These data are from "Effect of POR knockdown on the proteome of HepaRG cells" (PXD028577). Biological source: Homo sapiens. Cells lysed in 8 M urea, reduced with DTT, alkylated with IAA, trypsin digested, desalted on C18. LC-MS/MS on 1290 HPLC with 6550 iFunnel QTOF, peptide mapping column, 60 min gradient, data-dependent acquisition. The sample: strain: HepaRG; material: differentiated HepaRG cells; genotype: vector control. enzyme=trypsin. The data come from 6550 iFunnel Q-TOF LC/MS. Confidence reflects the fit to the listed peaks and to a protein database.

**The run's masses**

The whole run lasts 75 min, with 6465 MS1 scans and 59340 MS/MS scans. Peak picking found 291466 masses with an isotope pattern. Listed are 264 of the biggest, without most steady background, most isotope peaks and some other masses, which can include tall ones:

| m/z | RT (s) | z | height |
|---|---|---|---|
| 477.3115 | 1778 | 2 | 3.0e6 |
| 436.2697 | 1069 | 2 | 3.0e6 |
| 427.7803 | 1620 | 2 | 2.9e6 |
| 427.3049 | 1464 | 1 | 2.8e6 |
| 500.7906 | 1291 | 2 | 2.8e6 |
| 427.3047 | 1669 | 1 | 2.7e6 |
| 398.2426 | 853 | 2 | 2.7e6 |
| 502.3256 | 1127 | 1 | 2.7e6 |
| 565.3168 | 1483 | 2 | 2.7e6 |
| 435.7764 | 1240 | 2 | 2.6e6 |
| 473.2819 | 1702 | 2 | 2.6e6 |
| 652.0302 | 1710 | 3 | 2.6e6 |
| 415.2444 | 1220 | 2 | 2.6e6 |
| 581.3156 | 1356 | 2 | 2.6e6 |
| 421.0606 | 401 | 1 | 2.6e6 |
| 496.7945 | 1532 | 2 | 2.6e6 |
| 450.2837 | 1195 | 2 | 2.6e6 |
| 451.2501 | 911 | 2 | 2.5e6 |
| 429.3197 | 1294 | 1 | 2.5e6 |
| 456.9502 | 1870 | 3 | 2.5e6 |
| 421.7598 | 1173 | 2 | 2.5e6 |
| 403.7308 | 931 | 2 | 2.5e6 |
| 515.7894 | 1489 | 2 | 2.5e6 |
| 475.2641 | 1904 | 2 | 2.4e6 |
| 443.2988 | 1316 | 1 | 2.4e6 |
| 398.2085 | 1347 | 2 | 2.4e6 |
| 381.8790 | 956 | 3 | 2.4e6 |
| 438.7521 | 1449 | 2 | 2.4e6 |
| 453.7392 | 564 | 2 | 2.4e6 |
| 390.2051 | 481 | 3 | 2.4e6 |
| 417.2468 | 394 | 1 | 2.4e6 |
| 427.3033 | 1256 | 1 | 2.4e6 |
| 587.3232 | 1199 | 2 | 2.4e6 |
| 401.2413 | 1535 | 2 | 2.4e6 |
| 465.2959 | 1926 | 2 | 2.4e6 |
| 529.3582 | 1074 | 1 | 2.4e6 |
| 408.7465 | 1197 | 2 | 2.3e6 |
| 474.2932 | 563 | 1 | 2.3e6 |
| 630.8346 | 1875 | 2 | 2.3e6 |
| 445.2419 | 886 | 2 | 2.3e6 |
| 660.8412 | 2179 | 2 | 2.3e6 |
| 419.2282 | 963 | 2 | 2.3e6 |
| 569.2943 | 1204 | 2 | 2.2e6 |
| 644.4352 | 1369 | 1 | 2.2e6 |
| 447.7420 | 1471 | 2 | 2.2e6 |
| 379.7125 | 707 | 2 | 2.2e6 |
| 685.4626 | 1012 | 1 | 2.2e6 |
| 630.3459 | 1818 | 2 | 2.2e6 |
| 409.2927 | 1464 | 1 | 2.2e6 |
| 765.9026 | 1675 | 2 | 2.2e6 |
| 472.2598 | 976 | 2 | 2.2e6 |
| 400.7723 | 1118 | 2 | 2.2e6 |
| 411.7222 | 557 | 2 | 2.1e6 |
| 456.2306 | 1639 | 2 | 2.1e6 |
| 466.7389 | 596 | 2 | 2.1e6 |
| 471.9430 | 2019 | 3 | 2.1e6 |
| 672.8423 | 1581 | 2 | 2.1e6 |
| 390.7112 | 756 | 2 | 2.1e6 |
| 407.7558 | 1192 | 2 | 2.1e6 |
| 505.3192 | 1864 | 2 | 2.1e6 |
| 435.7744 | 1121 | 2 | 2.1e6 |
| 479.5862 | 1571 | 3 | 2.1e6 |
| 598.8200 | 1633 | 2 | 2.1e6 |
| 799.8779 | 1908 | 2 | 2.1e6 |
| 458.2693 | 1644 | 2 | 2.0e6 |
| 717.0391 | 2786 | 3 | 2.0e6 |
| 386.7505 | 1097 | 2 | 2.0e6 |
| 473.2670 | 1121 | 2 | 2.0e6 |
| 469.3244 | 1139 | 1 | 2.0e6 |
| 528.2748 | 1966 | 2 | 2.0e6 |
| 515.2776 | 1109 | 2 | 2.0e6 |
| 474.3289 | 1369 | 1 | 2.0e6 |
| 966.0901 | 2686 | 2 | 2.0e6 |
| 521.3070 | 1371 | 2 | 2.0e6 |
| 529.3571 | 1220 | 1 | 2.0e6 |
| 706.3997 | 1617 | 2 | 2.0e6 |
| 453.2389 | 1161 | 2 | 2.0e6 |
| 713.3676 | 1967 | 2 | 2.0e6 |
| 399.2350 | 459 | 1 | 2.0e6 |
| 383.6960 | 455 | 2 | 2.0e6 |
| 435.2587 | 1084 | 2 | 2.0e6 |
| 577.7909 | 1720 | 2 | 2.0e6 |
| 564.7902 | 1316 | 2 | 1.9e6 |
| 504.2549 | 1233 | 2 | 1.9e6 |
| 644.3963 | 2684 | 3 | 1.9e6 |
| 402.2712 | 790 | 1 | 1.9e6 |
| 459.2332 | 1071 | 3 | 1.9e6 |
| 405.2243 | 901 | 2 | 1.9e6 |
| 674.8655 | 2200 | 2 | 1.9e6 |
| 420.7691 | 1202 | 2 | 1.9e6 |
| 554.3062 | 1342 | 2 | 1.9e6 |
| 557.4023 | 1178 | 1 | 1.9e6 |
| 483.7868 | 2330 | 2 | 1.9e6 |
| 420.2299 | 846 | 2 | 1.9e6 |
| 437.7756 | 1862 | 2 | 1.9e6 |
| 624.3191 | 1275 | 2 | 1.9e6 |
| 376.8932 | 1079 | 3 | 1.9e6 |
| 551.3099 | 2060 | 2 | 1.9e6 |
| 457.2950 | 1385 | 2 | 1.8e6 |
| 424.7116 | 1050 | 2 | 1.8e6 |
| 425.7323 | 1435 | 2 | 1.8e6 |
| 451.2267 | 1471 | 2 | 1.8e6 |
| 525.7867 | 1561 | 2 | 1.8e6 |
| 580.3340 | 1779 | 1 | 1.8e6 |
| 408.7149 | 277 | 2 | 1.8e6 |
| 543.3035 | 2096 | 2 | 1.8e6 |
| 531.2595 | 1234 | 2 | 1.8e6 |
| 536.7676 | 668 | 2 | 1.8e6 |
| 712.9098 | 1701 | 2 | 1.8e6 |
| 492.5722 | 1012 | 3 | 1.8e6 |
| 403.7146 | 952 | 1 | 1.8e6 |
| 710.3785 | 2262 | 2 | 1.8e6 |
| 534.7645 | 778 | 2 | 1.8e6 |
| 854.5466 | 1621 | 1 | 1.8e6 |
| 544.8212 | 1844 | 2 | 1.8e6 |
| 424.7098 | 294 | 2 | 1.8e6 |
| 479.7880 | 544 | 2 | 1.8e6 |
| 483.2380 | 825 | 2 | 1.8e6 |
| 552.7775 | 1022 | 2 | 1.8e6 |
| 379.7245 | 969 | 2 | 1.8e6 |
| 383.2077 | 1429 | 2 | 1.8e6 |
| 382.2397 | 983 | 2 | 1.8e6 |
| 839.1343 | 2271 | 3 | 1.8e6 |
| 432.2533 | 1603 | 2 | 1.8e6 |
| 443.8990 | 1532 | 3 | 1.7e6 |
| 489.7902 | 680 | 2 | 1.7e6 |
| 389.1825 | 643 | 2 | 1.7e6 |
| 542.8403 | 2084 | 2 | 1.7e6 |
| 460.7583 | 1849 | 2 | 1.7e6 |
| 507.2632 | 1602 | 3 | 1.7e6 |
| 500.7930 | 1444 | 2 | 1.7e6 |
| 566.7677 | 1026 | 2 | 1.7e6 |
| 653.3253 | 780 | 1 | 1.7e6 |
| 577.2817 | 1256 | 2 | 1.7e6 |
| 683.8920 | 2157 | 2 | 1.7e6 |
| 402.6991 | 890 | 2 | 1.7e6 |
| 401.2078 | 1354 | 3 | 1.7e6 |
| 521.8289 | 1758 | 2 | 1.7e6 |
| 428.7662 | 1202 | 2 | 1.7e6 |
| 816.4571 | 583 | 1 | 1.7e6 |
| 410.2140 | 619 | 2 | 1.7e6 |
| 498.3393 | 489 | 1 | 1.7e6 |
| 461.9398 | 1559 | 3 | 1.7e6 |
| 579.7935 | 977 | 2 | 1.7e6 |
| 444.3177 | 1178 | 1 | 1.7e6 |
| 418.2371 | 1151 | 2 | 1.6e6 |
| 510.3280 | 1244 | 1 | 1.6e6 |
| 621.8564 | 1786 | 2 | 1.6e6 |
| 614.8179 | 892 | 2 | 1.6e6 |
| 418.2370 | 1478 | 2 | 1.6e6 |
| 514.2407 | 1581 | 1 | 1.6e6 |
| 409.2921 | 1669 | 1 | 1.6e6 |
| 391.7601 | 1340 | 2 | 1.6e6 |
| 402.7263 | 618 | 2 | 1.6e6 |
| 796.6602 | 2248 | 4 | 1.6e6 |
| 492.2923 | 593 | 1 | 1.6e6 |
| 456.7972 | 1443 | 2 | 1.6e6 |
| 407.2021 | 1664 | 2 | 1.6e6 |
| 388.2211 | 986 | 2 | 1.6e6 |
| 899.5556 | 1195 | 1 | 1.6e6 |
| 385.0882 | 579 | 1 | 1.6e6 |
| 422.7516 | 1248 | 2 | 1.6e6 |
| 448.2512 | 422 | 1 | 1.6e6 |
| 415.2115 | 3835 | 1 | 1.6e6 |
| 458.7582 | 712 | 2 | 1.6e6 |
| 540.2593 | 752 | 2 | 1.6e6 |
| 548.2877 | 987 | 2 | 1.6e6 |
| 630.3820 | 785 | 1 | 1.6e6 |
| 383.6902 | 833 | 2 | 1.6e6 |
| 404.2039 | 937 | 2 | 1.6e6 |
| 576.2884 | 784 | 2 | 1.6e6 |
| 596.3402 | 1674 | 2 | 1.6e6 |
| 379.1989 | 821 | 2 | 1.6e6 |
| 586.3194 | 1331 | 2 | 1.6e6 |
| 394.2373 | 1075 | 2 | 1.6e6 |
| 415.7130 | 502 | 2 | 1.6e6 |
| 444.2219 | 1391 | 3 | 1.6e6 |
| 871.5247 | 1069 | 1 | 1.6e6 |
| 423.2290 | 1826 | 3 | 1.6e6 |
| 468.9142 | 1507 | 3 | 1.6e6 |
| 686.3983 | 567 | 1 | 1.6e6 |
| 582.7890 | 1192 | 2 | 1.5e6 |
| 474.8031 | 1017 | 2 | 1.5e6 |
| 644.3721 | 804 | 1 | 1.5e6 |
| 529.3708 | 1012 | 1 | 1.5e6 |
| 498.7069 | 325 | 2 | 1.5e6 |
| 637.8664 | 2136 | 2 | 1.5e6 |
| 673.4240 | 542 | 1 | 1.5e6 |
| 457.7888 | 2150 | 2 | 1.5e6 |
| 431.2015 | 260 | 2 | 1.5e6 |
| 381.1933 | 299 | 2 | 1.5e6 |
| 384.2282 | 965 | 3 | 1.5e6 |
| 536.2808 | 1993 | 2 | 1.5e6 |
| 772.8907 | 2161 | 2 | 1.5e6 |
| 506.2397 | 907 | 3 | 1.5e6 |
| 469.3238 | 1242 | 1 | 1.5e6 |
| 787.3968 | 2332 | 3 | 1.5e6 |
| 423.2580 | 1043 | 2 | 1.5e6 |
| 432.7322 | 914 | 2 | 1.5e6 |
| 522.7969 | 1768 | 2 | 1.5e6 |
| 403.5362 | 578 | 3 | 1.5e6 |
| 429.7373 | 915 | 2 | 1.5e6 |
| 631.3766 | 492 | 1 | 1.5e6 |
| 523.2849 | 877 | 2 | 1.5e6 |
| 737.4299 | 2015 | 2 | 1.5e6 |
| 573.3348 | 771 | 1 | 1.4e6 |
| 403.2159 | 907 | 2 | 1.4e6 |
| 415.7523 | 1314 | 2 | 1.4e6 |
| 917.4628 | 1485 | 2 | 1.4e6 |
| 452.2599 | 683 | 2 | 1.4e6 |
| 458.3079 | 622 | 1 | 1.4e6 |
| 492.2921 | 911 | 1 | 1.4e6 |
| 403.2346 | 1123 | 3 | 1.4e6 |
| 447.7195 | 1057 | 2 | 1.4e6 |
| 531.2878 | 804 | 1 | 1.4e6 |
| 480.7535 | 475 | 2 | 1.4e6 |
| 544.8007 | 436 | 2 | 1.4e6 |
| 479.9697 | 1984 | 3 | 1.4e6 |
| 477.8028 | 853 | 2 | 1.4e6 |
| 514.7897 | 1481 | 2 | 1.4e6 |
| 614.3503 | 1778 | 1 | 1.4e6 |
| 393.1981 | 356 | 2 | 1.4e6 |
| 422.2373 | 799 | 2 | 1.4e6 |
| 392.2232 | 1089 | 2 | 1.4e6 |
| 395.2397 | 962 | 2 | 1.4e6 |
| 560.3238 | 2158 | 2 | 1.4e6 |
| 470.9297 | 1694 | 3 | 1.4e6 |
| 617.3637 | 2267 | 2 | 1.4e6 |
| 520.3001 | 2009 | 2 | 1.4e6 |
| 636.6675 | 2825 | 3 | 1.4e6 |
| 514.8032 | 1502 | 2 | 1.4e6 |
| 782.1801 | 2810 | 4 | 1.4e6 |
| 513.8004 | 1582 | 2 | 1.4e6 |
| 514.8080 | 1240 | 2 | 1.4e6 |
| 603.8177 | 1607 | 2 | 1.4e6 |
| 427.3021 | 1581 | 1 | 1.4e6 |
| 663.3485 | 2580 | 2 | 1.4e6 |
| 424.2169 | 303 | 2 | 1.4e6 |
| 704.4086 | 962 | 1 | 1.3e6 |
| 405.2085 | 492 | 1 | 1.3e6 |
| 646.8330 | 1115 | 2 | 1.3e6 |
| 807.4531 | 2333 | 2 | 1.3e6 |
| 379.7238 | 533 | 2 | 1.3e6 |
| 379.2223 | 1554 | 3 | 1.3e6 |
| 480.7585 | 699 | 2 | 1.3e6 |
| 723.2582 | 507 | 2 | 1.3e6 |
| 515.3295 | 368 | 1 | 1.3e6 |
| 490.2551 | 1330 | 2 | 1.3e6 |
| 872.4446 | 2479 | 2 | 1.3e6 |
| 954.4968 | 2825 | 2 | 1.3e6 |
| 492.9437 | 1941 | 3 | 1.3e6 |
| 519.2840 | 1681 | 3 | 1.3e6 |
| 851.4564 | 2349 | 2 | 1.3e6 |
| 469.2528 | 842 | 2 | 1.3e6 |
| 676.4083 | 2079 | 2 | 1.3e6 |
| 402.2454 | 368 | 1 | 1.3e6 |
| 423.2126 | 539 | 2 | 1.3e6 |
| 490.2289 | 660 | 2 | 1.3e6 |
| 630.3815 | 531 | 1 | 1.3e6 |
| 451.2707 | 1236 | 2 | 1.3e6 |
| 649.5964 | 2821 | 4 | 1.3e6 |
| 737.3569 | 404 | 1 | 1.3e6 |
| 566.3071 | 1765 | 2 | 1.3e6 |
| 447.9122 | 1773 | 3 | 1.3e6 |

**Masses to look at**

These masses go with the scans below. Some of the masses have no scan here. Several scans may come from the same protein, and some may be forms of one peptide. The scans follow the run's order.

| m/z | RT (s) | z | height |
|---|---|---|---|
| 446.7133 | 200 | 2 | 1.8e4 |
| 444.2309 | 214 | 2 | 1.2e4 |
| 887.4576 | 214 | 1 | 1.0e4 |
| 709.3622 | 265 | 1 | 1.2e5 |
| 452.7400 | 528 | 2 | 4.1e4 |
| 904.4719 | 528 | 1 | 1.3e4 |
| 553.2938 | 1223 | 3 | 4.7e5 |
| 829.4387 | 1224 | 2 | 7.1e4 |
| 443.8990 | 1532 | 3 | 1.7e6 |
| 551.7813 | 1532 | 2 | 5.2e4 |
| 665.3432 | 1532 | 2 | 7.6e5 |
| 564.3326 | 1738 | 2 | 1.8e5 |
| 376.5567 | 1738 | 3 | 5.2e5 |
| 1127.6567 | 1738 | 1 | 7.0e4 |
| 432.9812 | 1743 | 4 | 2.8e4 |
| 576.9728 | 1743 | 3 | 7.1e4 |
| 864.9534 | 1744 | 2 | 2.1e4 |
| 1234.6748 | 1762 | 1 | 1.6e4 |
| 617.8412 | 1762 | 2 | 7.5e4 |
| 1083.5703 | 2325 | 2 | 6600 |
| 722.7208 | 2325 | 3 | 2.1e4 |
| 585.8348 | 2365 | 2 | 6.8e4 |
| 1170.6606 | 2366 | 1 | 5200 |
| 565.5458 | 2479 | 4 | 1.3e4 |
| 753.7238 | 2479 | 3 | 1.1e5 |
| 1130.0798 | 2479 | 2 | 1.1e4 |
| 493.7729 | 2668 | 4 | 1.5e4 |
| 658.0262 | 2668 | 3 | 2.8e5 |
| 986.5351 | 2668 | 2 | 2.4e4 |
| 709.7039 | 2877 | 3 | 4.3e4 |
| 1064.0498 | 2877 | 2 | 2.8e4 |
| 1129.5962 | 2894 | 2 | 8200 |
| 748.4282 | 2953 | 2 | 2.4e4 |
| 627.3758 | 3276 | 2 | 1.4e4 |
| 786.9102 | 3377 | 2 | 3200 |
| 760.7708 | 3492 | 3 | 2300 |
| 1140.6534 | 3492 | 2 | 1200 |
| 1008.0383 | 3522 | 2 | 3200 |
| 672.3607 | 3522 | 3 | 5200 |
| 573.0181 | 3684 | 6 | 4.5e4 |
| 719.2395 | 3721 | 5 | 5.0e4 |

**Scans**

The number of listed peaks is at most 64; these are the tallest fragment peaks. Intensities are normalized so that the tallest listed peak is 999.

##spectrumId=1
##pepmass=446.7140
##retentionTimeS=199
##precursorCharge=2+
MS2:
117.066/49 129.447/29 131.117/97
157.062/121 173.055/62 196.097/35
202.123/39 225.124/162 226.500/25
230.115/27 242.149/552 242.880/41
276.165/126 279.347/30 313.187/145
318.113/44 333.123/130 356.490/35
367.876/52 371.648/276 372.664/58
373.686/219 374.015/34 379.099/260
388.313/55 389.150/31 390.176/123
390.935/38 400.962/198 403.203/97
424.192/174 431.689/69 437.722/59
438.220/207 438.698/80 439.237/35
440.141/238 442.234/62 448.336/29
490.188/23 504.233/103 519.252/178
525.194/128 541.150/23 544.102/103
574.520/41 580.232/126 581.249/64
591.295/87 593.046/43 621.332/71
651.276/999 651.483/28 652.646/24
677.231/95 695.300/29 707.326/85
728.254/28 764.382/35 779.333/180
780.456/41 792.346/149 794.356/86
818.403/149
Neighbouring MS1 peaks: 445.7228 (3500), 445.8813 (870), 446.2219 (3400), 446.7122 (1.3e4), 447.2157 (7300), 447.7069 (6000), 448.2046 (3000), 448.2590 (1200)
Ions assigned: 651.28 is y6; 779.33 is y7 +Q; 242.15 is b2 +IQ; 313.19 is b3 +A; 442.23 is b4 +E; 225.12 is b2-NH3
Sequence: IQAESGC(cam)K (fairly confident)

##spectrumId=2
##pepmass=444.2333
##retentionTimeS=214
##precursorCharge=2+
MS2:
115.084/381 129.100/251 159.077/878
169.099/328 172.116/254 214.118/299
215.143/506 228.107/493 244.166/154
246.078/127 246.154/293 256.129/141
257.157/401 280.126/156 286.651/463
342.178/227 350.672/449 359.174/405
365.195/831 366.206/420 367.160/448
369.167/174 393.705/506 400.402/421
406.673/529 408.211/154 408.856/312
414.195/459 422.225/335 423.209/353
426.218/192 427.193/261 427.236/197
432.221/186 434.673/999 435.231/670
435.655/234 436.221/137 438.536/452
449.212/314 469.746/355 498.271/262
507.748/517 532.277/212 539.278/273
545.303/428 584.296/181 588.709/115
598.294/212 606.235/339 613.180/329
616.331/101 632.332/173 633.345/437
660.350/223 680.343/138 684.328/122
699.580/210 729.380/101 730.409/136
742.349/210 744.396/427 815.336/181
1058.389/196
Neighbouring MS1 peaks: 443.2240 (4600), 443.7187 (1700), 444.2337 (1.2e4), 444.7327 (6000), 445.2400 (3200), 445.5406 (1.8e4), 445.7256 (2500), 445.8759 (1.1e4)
Ions assigned: 545.30 is y6; 632.33 is y7 +S; 729.38 is y8 +P; 365.20 is y8^2; 393.71 is y9^2 +G; 159.08 is b2 +TG; 256.13 is b3 +P; 414.20 is b5 +SA; 684.33 is b8 +AQA; 129.10 is y1-H2O; 257.16 is y3-H2O; 435.23 is precursor-H2O^2
Sequence: TGPSAAQAGK (confident)

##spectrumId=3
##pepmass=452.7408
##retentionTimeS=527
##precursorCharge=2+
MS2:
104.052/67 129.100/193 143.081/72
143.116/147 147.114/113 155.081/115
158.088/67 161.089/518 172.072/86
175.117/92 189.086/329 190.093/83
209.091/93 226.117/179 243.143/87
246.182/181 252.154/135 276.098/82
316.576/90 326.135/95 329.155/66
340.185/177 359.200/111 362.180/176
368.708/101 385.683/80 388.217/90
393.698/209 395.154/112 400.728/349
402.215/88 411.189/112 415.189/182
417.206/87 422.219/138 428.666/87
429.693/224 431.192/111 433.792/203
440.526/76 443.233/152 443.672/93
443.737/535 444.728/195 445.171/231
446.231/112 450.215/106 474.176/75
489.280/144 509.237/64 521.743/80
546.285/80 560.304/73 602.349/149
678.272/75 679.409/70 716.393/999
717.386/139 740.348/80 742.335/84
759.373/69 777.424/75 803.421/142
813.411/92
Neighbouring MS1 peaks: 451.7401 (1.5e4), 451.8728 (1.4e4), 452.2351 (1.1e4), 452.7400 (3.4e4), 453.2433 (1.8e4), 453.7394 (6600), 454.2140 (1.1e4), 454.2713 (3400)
Ions assigned: 147.11 is y1 +K; 246.18 is y2 +V; 602.35 is y5 +LEN; 716.39 is y6 +N; 803.42 is y7 +S; 402.22 is y7^2; 189.09 is b2 +TS; 129.10 is y1-H2O; 393.70 is y7-NH3^2; 740.35 is b7-H2O; 161.09 is a2; 443.74 is precursor-H2O^2
Sequence: TSNLENVK (confident)

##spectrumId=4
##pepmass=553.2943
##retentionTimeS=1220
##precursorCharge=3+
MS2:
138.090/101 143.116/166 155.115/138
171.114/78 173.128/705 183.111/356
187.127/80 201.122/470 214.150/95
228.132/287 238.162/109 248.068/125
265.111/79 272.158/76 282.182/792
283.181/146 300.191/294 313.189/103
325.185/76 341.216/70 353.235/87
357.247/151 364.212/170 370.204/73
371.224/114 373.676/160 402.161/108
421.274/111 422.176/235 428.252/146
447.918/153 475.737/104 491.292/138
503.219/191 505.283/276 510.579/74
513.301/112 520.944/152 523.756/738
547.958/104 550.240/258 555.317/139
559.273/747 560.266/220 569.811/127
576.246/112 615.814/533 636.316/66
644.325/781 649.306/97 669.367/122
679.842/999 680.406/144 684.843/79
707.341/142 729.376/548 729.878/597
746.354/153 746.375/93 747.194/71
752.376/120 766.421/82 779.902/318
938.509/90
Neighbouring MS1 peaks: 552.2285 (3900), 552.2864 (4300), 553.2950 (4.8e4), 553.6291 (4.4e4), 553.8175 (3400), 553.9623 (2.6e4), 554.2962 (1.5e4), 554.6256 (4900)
Ions assigned: 422.18 is y3 +C(cam)SR; 550.24 is y4 +Q; 649.31 is y5 +V; 746.35 is y6 +P; 523.76 is y9^2 +GKD; 559.27 is y10^2 +A; 615.81 is y11^2 +L; 644.33 is y12^2 +G; 679.84 is y13^2 +A; 729.38 is y14^2 +V; 779.90 is y15^2 +T; 201.12 is b2 +VT; 300.19 is b3 +V; 371.22 is b4 +A; 428.25 is b5 +G; 505.28 is b11^2; 183.11 is b2-H2O; 282.18 is b3-H2O; 173.13 is a2; 143.12 is internal VA-CO; 171.11 is internal VA; 228.13 is internal VQ; 248.07 is internal C(cam)S; 272.16 is internal TVA; 313.19 is internal AGLA; 325.19 is internal PVQ; 341.22 is internal VAGL; 729.88 is y14^2 13C
Sequence: VTVAGLAGKDPVQC(cam)SR (confident)

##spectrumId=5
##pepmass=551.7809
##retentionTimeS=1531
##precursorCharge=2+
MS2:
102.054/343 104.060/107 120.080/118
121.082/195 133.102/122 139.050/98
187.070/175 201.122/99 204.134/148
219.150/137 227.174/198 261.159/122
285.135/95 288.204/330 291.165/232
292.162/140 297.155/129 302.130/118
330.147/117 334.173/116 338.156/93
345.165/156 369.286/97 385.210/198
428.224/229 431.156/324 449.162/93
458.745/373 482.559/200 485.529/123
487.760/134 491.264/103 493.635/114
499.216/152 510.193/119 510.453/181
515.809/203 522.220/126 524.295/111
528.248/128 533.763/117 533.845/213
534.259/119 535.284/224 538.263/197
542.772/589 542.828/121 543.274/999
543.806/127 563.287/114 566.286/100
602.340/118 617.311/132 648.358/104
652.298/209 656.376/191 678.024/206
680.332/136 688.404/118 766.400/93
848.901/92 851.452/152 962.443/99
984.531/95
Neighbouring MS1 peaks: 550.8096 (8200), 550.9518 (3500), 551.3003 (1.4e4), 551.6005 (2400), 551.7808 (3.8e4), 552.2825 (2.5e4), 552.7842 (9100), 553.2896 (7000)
Ions assigned: 204.13 is y2 +GK; 291.17 is y3 +S; 428.22 is y4 +H; 385.21 is y7^2 +DLL; 458.75 is y8^2 +F; 187.07 is b2 +EG; 449.16 is b4 +FD; 431.16 is b4-H2O; 102.05 is a1; 542.77 is precursor-H2O^2; 543.27 is precursor-NH3^2; 120.08 is imm F
Sequence: EGFDLLHSGK (confident)

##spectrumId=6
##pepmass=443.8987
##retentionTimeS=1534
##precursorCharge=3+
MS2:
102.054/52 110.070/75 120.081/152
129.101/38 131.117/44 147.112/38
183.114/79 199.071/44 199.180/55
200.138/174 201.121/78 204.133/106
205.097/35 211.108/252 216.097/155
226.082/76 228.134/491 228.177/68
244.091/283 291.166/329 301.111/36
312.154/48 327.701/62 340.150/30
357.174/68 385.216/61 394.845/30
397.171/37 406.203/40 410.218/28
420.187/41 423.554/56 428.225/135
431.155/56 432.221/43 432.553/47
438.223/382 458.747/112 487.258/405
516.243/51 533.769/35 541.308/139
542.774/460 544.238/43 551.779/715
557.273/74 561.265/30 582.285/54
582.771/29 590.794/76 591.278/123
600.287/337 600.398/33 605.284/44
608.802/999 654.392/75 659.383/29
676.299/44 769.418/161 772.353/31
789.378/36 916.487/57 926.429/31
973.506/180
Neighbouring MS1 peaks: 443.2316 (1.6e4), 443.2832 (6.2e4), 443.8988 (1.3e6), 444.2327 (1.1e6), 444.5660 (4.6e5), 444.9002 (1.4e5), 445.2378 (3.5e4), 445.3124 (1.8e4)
Relative to scan 5, this peptide measures about 227.13 Da heavier. The two peak together, so the shorter may have broken off the longer in the ion source. The peaks in common include scan 5's y2, y3, y4, y7^2 and y8^2. Shifted by that mass: that scan's b4 to 676.30 (b6 here).
Ions assigned: 147.11 is y1 +K; 204.13 is y2 +G; 291.17 is y3 +S; 428.23 is y4 +H; 541.31 is y5 +L; 654.39 is y6 +L; 327.70 is y6^2; 769.42 is y7 +D; 385.22 is y7^2; 916.49 is y8 +F; 458.75 is y8^2; 973.51 is y9 +G; 487.26 is y9^2; 551.78 is y10^2 +E; 608.80 is y11^2 +N; 406.20 is y11^3; 228.13 is b2 +IN; 357.17 is b3 +E; 561.27 is b5 +GF; 676.30 is b6 +D; 789.38 is b7 +L; 129.10 is y1-H2O; 410.22 is y4-H2O; 542.77 is y10-H2O^2; 600.29 is y11-NH3^2; 211.11 is b2-NH3; 340.15 is b3-NH3; 397.17 is b4-NH3; 544.24 is b5-NH3; 772.35 is b7-NH3; 200.14 is a2; 438.22 is precursor-NH3^3; 205.10 is internal GF; 216.10 is internal NE-CO; 226.08 is internal NE-H2O; 244.09 is internal NE; 301.11 is internal NEG; 102.05 is imm E; 110.07 is imm H; 120.08 is imm F
Sequence: INEGFDLLHSGK (confident)

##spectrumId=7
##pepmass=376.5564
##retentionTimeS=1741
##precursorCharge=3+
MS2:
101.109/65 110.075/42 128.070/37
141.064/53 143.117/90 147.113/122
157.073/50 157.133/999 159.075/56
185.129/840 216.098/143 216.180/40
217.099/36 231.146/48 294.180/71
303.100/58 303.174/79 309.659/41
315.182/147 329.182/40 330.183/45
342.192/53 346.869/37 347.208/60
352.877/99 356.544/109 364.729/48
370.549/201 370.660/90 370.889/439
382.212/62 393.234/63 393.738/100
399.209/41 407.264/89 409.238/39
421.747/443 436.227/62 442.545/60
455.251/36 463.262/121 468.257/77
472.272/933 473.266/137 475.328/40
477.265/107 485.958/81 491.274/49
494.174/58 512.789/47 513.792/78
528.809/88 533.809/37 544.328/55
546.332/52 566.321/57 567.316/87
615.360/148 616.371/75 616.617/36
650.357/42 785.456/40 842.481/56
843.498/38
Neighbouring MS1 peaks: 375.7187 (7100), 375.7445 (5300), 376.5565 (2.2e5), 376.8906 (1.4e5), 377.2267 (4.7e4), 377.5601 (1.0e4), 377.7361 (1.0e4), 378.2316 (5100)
Ions assigned: 147.11 is y1 +K; 294.18 is y2 +F; 407.26 is y3 +L; 544.33 is y4 +H; 615.36 is y5 +A; 364.73 is y6^2 +I; 785.46 is y7 +G; 393.23 is y7^2; 842.48 is y8 +G; 421.75 is y8^2; 472.27 is y9^2 +T; 315.18 is y9^3; 528.81 is y10^2 +L; 352.88 is y10^3; 185.13 is b2 +AL; 491.27 is b10^2; 463.26 is y9-H2O^2; 382.21 is b5-H2O; 566.32 is b7-H2O; 157.13 is a2; 370.55 is precursor-H2O^3; 141.06 is internal TG-H2O; 159.08 is internal TG; 216.10 is internal TGG; 329.18 is internal LTGG
Sequence: ALTGGIAHLFK (confident)

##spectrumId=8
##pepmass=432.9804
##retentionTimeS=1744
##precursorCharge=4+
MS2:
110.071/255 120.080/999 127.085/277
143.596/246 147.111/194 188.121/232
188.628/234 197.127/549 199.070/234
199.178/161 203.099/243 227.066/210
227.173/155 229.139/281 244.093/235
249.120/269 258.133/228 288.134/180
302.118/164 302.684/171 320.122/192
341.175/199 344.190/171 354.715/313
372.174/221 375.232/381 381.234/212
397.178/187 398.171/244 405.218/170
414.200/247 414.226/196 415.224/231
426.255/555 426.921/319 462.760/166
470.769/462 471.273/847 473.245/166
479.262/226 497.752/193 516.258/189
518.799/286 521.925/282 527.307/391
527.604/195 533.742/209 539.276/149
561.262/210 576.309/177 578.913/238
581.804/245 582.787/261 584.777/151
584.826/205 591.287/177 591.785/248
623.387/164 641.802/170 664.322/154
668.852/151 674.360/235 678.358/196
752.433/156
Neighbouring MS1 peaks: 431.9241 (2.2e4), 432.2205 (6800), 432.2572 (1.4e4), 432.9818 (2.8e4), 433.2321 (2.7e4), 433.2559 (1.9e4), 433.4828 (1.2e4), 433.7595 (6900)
Against scan 6, this peptide measures about 399.22 Da heavier. The peaks in common include that scan's b5. Shifted by that mass, divided by the ion's charge: that scan's y6^2 to 527.31 (y9^2 here), y7^2 to 584.83 (y10^2 here), y11^3 to 539.28 (y14^3 here).
Ions assigned: 375.23 is y3 +SIR; 188.12 is y3^2; 414.23 is y7^2; 470.77 is y8^2 +L; 527.31 is y9^2 +L; 584.83 is y10^2 +D; 539.28 is y14^3; 414.20 is b4; 561.26 is b5 +F; 405.22 is y7-H2O^2; 518.80 is y9-NH3^2; 576.31 is y10-NH3^2; 678.36 is y12-NH3^2; 397.18 is b4-NH3; 320.12 is internal GFD; 479.26 is internal DLLH; 110.07 is imm H; 120.08 is imm F
Sequence: INEGFDLLHSGK(carb)SIR (fairly confident)

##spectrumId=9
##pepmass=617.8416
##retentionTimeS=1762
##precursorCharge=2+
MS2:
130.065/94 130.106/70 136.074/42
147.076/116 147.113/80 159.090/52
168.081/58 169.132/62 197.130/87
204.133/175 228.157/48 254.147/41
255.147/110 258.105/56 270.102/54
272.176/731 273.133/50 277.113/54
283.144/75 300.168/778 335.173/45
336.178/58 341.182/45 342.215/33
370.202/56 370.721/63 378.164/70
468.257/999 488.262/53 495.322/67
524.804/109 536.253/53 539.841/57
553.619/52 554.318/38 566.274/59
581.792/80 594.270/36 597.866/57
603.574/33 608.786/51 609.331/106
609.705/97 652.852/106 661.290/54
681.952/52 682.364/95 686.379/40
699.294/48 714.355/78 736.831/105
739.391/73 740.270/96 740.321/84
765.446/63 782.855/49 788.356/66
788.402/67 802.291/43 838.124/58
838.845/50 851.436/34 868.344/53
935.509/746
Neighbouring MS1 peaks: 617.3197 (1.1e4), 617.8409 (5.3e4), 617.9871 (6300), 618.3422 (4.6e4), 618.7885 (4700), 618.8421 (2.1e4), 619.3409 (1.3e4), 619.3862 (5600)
Ions assigned: 147.11 is y1 +K; 204.13 is y2 +G; 335.17 is y3 +M; 682.36 is y6 +PHI; 739.39 is y7 +G; 370.20 is y7^2; 935.51 is y9 +PV; 468.26 is y9^2; 524.80 is y10^2 +L; 300.17 is b2 +WL; 272.18 is a2; 609.33 is precursor-NH3^2; 169.13 is internal PV-CO; 197.13 is internal PV; 254.15 is internal PVG; 488.26 is internal PVGPH; 159.09 is imm W
Sequence: WLPVGPHIMGK (confident)

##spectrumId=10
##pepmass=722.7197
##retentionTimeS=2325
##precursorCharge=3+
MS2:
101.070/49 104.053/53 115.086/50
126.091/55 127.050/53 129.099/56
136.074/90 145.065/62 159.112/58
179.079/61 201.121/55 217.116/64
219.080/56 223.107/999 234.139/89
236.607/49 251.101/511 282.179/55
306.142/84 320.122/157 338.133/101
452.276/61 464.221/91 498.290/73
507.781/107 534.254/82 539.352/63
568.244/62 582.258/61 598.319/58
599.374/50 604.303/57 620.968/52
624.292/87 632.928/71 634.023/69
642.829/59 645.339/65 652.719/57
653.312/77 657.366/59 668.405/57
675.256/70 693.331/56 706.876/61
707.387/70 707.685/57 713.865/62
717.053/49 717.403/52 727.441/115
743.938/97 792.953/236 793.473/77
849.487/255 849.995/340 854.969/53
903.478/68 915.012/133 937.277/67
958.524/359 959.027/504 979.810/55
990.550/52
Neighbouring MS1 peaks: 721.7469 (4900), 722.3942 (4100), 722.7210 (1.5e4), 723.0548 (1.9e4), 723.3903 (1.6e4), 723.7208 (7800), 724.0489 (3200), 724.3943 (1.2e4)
Ions assigned: 693.33 is y7; 903.48 is y9 +PI; 792.95 is y15^2; 849.49 is y16^2 +I; 915.01 is y17^2 +M; 958.52 is y18^2 +S; 251.10 is b2 +SY; 338.13 is b3 +S; 582.26 is b5 +MI; 217.12 is y2-NH3; 507.78 is y10-NH3^2; 320.12 is b3-H2O; 223.11 is a2; 201.12 is internal IS; 219.08 is internal SM; 104.05 is imm M; 136.07 is imm Y; 850.00 is y16^2 13C; 959.03 is y18^2 13C
Sequence: SYSMIVNNLLKPISVEGSSK (fairly confident)

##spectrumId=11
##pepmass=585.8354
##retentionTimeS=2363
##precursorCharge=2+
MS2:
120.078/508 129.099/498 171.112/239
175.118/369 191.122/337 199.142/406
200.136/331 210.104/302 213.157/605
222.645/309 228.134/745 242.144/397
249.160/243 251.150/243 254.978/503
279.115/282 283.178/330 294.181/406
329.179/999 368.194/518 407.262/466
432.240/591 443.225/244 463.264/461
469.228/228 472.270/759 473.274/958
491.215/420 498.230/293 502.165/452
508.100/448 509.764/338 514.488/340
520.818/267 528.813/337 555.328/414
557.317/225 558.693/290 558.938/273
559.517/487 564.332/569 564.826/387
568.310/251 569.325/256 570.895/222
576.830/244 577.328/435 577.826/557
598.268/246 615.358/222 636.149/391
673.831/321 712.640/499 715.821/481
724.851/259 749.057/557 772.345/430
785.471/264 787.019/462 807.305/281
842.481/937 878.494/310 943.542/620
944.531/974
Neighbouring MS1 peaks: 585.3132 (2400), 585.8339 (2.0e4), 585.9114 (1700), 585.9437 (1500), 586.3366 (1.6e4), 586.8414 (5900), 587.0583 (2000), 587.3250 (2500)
Compared with scan 7, this peptide measures about 43.01 Da heavier. Recurring here: that scan's y2, y3, y5, y7, y8, y9^2 and y10^2. Moved by the same mass: scan 7's b2 to 228.13.
Ions assigned: 294.18 is y2 +FK; 407.26 is y3 +L; 615.36 is y5 +AH; 785.47 is y7 +GI; 842.48 is y8 +G; 943.54 is y9 +T; 472.27 is y9^2; 528.81 is y10^2 +L; 228.13 is b2 +(carb)-AL; 329.18 is b3 +T; 443.23 is b5 +GG; 463.26 is y9-H2O^2; 368.19 is b4-H2O; 200.14 is a2; 576.83 is precursor-H2O^2; 577.33 is precursor-NH3^2; 120.08 is imm F; 577.83 is precursor-NH3^2 13C
Sequence: (carb)-ALTGGIAHLFK (fairly confident)

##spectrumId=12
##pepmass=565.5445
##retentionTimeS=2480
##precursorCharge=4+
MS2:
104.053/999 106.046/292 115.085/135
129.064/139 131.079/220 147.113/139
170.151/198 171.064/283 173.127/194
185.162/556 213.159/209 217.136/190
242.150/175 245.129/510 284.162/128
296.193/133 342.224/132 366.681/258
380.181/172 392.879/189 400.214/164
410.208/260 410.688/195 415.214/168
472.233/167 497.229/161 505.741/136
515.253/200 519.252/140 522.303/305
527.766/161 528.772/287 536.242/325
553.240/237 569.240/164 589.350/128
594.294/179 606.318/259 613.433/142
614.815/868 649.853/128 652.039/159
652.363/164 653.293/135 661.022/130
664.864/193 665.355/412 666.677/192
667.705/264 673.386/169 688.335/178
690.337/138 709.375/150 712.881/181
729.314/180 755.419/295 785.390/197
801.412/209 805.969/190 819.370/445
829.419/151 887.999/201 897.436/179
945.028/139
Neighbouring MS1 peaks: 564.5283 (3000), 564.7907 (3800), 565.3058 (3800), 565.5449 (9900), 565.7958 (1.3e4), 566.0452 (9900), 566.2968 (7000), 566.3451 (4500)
Ions assigned: 147.11 is y1 +K; 366.68 is y6^2; 829.42 is y7 +P; 415.21 is y7^2; 472.23 is y8^2 +N; 528.77 is y9^2 +L; 614.82 is y11^2 +TA; 410.21 is y11^3; 245.13 is b2 +LM; 688.34 is b6; 819.37 is b7 +M; 606.32 is y11-NH3^2; 217.14 is a2; 400.21 is internal TALN; 104.05 is imm M
Sequence: LMNESLMLVTALNPHIGYDK (fairly confident)

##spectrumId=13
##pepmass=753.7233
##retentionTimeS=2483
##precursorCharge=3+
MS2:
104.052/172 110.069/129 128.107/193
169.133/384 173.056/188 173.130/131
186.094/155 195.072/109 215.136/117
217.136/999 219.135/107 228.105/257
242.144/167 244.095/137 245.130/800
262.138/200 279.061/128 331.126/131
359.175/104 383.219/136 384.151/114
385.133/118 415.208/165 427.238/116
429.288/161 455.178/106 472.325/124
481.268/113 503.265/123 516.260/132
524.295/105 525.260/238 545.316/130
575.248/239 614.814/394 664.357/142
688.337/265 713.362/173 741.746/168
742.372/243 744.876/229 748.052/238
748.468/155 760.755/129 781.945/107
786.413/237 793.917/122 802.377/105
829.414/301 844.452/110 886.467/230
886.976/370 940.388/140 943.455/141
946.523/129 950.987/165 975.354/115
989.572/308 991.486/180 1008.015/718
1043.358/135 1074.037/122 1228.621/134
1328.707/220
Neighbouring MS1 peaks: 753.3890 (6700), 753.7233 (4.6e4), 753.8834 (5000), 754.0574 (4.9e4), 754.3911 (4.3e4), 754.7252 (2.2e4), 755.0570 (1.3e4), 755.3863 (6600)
The same neutral mass as scan 12, at another charge and at about the same time. Recurring here: scan 12's b2, b6, y7, y7^2 and y11^2.
Ions assigned: 262.14 is y2 +DK; 829.41 is y7; 415.21 is y7^2; 943.46 is y8 +N; 1228.62 is y11 +TAL; 614.81 is y11^2; 664.36 is y12^2 +V; 786.41 is y14^2 +ML; 886.47 is y16^2 +SL; 950.99 is y17^2 +E; 1008.02 is y18^2 +N; 245.13 is b2 +LM; 359.18 is b3 +N; 575.25 is b5 +ES; 688.34 is b6 +L; 217.14 is a2; 104.05 is imm M; 110.07 is imm H; 886.98 is y16^2 13C
Sequence: LMNESLMLVTALNPHIGYDK (confident)

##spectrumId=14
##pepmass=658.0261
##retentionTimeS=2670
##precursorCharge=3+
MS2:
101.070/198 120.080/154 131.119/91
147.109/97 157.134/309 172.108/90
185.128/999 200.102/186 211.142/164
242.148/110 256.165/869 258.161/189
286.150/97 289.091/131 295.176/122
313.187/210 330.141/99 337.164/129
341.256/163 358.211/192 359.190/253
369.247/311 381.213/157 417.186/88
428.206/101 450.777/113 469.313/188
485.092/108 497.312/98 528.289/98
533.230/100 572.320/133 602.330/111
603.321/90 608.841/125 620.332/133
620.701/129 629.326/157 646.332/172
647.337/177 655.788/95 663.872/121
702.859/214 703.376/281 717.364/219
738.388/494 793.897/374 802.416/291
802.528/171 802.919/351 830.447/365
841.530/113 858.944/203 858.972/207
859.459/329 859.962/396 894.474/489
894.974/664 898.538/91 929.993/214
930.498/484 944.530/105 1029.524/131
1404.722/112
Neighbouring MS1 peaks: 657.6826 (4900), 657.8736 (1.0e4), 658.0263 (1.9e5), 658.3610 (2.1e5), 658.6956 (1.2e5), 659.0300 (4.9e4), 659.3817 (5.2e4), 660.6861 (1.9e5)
Ions assigned: 381.21 is y3 +YAK; 646.33 is y6 +AGH; 717.36 is y7 +A; 359.19 is y7^2; 830.45 is y8 +I; 629.33 is y12^2; 1404.72 is y13 +F; 702.86 is y13^2; 738.39 is y14^2 +A; 802.42 is y15^2 +Q; 858.94 is y16^2 +L; 894.47 is y17^2 +A; 929.99 is y18^2 +A; 185.13 is b2 +IA; 256.17 is b3 +A; 369.25 is b4 +L; 497.31 is b5 +Q; 1029.52 is b10; 620.33 is y12-H2O^2; 793.90 is y15-NH3^2; 157.13 is a2; 341.26 is a4; 469.31 is a5; 172.11 is internal QA-CO; 200.10 is internal QA; 242.15 is internal LQ; 313.19 is internal ALQ; 337.16 is internal AAGH; 101.07 is imm Q; 120.08 is imm F; 802.92 is y15^2 13C; 894.97 is y17^2 13C
Sequence: IAALQAFADQLIAAGHYAK (confident)

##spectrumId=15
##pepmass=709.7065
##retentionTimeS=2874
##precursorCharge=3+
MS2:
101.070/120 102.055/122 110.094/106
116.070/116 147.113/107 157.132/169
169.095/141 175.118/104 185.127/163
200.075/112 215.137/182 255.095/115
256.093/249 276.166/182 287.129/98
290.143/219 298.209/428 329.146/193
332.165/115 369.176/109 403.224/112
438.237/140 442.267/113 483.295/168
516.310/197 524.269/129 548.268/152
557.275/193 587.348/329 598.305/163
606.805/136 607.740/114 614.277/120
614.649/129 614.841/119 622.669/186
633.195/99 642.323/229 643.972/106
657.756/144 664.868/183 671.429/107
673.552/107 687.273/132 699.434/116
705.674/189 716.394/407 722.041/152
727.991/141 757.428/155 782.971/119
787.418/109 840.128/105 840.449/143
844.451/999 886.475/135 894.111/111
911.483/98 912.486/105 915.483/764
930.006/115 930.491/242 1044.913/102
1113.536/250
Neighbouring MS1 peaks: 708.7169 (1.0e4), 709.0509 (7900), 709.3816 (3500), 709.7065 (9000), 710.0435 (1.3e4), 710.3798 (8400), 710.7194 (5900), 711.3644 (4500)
Ions assigned: 175.12 is y1 +R; 290.14 is y2 +D; 403.22 is y3 +L; 516.31 is y4 +L; 587.35 is y5 +A; 716.39 is y6 +E; 787.42 is y7 +A; 844.45 is y8 +G; 915.48 is y9 +A; 185.13 is b2 +AL; 298.21 is b3 +I; 483.30 is b5 +NA; 598.31 is b6 +D; 840.45 is b8 +EL; 911.48 is b9 +A; 1113.54 is b11 +SD; 157.13 is a2; 329.15 is internal AGAE; 102.06 is imm E; 912.49 is b9 13C
Sequence: ALINADELASDVAGAEALLDR (fairly confident)

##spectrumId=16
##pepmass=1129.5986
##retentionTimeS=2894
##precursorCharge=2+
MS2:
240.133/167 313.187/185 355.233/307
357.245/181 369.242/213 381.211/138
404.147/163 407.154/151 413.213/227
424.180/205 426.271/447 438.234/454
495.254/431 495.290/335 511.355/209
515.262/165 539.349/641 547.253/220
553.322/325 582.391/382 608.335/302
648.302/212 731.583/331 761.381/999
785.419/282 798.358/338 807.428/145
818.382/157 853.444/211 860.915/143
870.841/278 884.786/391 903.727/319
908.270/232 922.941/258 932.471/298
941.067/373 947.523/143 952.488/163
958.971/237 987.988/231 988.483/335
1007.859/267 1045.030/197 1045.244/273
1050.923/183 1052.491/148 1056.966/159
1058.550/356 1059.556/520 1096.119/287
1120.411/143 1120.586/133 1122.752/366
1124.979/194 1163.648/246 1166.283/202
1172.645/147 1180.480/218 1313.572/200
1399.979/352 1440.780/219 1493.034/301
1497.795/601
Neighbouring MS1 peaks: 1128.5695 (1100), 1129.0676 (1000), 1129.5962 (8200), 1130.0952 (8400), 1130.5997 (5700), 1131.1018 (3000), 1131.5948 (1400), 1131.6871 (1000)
Ions assigned: 438.23 is y4; 495.25 is y5 +G; 608.34 is y6 +I; 1058.55 is y10; 1440.78 is y14; 1497.80 is y15 +G; 952.49 is y19^2; 987.99 is y20^2 +A; 355.23 is b4; 426.27 is b5 +A; 539.35 is b6 +I; 761.38 is b8 +C(triox)A; 511.36 is a6; 1120.59 is precursor-H2O^2; 407.15 is internal AAIC(triox); 988.48 is y20^2 13C
Sequence: GLIAAIC(triox)AGPTALLAHEIGFGSK (tentative)

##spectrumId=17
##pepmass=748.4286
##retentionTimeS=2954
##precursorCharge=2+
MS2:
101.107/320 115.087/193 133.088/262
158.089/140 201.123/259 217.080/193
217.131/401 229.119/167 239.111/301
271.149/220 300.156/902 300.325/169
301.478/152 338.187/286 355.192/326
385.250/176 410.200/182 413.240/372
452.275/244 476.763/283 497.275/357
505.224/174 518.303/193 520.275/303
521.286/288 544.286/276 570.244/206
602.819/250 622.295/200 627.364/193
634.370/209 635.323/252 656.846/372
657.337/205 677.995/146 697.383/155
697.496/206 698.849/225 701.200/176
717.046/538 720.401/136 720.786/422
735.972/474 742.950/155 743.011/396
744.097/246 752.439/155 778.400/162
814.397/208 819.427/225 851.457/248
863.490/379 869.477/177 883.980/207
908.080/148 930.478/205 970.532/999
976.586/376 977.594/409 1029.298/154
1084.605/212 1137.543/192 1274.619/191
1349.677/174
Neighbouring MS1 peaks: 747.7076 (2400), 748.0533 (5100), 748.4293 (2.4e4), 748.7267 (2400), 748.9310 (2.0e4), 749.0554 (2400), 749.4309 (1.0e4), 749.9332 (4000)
Ions assigned: 520.28 is y4; 869.48 is y7 +HVL; 970.53 is y8 +T; 634.37 is y11^2 +ALI; 229.12 is b2 +LD; 300.16 is b3 +A; 413.24 is b4 +L; 627.36 is b6 +IT; 863.49 is b8 +HV; 976.59 is b9 +L; 476.76 is y8-H2O^2; 201.12 is a2; 101.11 is imm K; 977.59 is b9 13C
Sequence: LDALITHVLPFEK (confident)

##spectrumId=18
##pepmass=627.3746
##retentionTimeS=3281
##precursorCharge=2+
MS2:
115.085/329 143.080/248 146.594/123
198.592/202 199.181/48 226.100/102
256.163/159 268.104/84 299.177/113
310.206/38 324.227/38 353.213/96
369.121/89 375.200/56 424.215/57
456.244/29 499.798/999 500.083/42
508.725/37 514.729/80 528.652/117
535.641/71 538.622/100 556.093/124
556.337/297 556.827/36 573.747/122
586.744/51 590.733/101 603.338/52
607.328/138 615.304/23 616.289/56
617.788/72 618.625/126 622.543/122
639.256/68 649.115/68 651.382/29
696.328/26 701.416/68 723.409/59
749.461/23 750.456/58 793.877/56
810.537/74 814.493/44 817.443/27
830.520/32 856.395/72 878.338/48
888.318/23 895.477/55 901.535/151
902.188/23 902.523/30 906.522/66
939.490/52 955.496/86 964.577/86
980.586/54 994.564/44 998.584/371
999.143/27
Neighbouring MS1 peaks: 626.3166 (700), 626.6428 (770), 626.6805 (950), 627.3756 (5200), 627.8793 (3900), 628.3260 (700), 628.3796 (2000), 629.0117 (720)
Ions assigned: 701.42 is y6; 814.49 is y7 +I; 901.54 is y8 +S; 998.58 is y9 +P; 499.80 is y9^2; 556.34 is y10^2 +L; 143.08 is b1 +(carb)-V; 256.16 is b2 +L; 353.21 is b3 +P; 895.48 is b8; 994.56 is b9 +V; 980.59 is y9-H2O; 115.09 is a1; 456.24 is internal IVNE
Sequence: (carb)-VLPSIVNEVLK (leaning)

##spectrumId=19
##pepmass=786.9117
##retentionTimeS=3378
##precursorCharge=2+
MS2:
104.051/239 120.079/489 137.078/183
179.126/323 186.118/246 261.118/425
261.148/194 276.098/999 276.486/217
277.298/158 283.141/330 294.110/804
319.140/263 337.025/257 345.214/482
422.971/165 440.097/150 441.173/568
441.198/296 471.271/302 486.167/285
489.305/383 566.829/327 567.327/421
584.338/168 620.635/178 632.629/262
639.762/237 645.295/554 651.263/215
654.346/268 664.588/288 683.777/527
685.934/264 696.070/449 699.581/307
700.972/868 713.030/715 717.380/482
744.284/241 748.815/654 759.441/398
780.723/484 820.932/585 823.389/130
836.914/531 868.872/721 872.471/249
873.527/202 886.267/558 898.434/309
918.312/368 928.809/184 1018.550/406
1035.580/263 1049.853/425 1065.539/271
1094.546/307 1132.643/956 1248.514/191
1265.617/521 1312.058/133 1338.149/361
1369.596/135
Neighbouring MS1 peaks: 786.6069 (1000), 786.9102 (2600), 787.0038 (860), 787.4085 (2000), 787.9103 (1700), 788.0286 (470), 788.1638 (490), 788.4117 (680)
Ions assigned: 345.21 is y3 +TPK; 759.44 is y7; 1035.58 is y9 +YL; 1132.64 is y10 +P; 566.83 is y10^2; 294.11 is b2 +(carb)-SY; 441.17 is b3 +F; 1018.55 is y9-NH3; 276.10 is b2-H2O; 104.05 is imm M; 120.08 is imm F; 567.33 is y10^2 13C
Sequence: (carb)-SYFPYLMAVLTPK (tentative)

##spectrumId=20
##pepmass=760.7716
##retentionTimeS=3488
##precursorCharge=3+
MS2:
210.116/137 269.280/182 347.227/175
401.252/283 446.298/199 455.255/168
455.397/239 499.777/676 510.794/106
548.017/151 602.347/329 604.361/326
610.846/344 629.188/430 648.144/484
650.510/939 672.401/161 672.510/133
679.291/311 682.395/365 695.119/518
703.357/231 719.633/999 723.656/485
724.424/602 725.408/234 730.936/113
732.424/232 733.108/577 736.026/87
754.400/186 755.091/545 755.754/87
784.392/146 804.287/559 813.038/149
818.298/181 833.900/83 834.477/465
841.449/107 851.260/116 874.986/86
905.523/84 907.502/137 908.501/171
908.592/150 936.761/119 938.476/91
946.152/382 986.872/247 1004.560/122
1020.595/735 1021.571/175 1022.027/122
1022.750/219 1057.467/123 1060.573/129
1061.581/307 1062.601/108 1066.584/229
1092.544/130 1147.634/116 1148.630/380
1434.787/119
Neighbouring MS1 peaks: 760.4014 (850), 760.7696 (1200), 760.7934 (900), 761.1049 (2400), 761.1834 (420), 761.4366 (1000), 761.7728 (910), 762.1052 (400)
Ions assigned: 347.23 is y3 +SLK; 446.30 is y4 +V; 604.36 is y6 +AS; 732.42 is y7 +Q; 1147.63 is y11; 682.40 is b6; 907.50 is b8 +PQ; 1020.60 is b9 +L; 755.09 is precursor-NH3^3
Sequence: LPLNMLPQLISNLTQASVSLK (fairly confident)

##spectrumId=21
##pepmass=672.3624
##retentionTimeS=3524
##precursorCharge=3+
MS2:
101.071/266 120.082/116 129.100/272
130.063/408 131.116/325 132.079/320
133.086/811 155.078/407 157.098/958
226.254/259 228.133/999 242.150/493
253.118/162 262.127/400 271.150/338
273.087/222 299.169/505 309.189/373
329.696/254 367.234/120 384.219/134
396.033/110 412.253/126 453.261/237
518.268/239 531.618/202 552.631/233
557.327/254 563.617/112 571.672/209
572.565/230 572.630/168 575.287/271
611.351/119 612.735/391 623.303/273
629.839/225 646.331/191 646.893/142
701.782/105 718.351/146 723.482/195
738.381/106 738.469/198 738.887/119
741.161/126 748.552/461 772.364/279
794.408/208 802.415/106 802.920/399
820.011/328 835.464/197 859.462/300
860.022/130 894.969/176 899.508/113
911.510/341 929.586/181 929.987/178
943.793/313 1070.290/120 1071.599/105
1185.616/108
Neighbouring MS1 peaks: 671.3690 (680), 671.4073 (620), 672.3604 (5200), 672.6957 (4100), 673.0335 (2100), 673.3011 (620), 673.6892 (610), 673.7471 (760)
Against scan 14, this peptide measures about 43.01 Da heavier. The peaks in common include that scan's y6, y14^2, y15^2 and y18^2. Shifted by that mass: that scan's b2 to 228.13, b3 to 299.17, b4 to 412.25.
Ions assigned: 518.27 is y4; 575.29 is y5 +G; 646.33 is y6 +A; 1071.60 is y10; 738.38 is y14^2; 802.42 is y15^2 +Q; 929.99 is y18^2 +AAL; 157.10 is b1 +(carb)-I; 228.13 is b2 +A; 299.17 is b3 +A; 412.25 is b4 +L; 611.35 is b6 +QA; 1185.62 is b11; 129.10 is a1; 101.07 is imm Q; 120.08 is imm F; 738.89 is y14^2 13C
Sequence: (carb)-IAALQAFADQLIAAGHYAK (fairly confident)

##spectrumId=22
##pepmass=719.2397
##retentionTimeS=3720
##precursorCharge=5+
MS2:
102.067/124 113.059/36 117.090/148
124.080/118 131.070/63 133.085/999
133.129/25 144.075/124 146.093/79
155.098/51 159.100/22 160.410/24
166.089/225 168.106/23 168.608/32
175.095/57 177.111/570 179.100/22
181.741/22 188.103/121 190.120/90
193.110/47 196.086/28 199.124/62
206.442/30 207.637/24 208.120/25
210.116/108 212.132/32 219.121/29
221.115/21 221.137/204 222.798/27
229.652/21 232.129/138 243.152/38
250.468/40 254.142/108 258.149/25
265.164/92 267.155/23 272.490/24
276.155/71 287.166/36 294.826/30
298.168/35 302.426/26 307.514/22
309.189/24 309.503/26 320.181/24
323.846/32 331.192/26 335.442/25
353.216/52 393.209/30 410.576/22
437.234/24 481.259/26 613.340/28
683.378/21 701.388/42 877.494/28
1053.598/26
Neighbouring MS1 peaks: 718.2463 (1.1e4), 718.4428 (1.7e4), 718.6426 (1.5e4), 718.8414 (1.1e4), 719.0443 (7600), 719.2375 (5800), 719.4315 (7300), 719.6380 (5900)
Ions assigned: -
Sequence: no confident match

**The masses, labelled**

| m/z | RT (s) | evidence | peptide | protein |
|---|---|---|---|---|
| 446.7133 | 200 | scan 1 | IQAESGC(cam)K | FUBP3 |
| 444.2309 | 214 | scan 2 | TGPSAAQAGK | TCOF1 |
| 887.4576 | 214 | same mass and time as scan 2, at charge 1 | TGPSAAQAGK | TCOF1 |
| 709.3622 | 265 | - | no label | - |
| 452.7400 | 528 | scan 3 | TSNLENVK | HNMT |
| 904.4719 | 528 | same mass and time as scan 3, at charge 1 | TSNLENVK | HNMT |
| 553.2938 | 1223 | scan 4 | VTVAGLAGKDPVQC(cam)SR | PARK7 |
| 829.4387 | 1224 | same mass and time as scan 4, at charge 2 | VTVAGLAGKDPVQC(cam)SR | PARK7 |
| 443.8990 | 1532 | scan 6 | INEGFDLLHSGK | ADH1B (or a close relative) |
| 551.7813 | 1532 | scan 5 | EGFDLLHSGK | ADH1B (or a close relative) |
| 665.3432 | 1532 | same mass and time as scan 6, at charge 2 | INEGFDLLHSGK | ADH1B (or a close relative) |
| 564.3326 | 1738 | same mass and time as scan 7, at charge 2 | ALTGGIAHLFK | DLD |
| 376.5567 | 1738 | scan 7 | ALTGGIAHLFK | DLD |
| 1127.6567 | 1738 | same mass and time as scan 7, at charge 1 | ALTGGIAHLFK | DLD |
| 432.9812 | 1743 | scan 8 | INEGFDLLHSGK(carb)SIR | ADH1B (or a close relative) |
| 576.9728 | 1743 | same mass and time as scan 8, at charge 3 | INEGFDLLHSGK(carb)SIR | ADH1B (or a close relative) |
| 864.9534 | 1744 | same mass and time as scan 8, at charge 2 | INEGFDLLHSGK(carb)SIR | ADH1B (or a close relative) |
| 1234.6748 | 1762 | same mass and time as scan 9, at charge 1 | WLPVGPHIMGK | TMT1B |
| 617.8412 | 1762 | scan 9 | WLPVGPHIMGK | TMT1B |
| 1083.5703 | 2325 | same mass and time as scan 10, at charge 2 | SYSMIVNNLLKPISVEGSSK | CACYBP |
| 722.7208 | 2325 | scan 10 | SYSMIVNNLLKPISVEGSSK | CACYBP |
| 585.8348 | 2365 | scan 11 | (carb)-ALTGGIAHLFK | DLD |
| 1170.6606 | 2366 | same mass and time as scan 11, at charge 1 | (carb)-ALTGGIAHLFK | DLD |
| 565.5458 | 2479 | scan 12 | LMNESLMLVTALNPHIGYDK | FH |
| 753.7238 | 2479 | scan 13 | LMNESLMLVTALNPHIGYDK | FH |
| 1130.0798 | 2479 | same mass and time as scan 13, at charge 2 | LMNESLMLVTALNPHIGYDK | FH |
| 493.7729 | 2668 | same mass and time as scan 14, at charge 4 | IAALQAFADQLIAAGHYAK | SPTAN1 |
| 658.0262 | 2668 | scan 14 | IAALQAFADQLIAAGHYAK | SPTAN1 |
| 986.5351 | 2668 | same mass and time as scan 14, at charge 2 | IAALQAFADQLIAAGHYAK | SPTAN1 |
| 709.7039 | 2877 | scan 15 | ALINADELASDVAGAEALLDR | SPTAN1 |
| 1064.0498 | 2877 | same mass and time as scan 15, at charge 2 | ALINADELASDVAGAEALLDR | SPTAN1 |
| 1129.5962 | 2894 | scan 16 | GLIAAIC(triox)AGPTALLAHEIGFGSK (only a guess) | PARK7, if the peptide is right |
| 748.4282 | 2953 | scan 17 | LDALITHVLPFEK | ADH1B (or a close relative) |
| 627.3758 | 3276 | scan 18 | (carb)-VLPSIVNEVLK (uncertain) | PHB2, if the peptide is right |
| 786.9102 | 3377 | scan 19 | (carb)-SYFPYLMAVLTPK (only a guess) | TMT1B, if the peptide is right |
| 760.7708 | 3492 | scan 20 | LPLNMLPQLISNLTQASVSLK | ABCC3 |
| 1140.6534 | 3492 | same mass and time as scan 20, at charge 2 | LPLNMLPQLISNLTQASVSLK | ABCC3 |
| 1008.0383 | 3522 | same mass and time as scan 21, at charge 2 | (carb)-IAALQAFADQLIAAGHYAK | SPTAN1 |
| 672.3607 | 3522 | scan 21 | (carb)-IAALQAFADQLIAAGHYAK | SPTAN1 |
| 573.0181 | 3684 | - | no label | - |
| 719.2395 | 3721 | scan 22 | no label | - |

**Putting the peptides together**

- Scans 5, 6, 8 and 17: 4 peptides of All-trans-retinol dehydrogenase [NAD(+)] ADH1B (ADH1B, P00325). These scans cover residues 343-370 of its 375 residues. Each could also come from a close relative.
- Scans 14, 15 and 21: 2 peptides of Spectrin alpha chain, non-erythrocytic 1 (SPTAN1, Q13813). These scans cover residues 382-402 and 1501-1519 of its 2472 residues.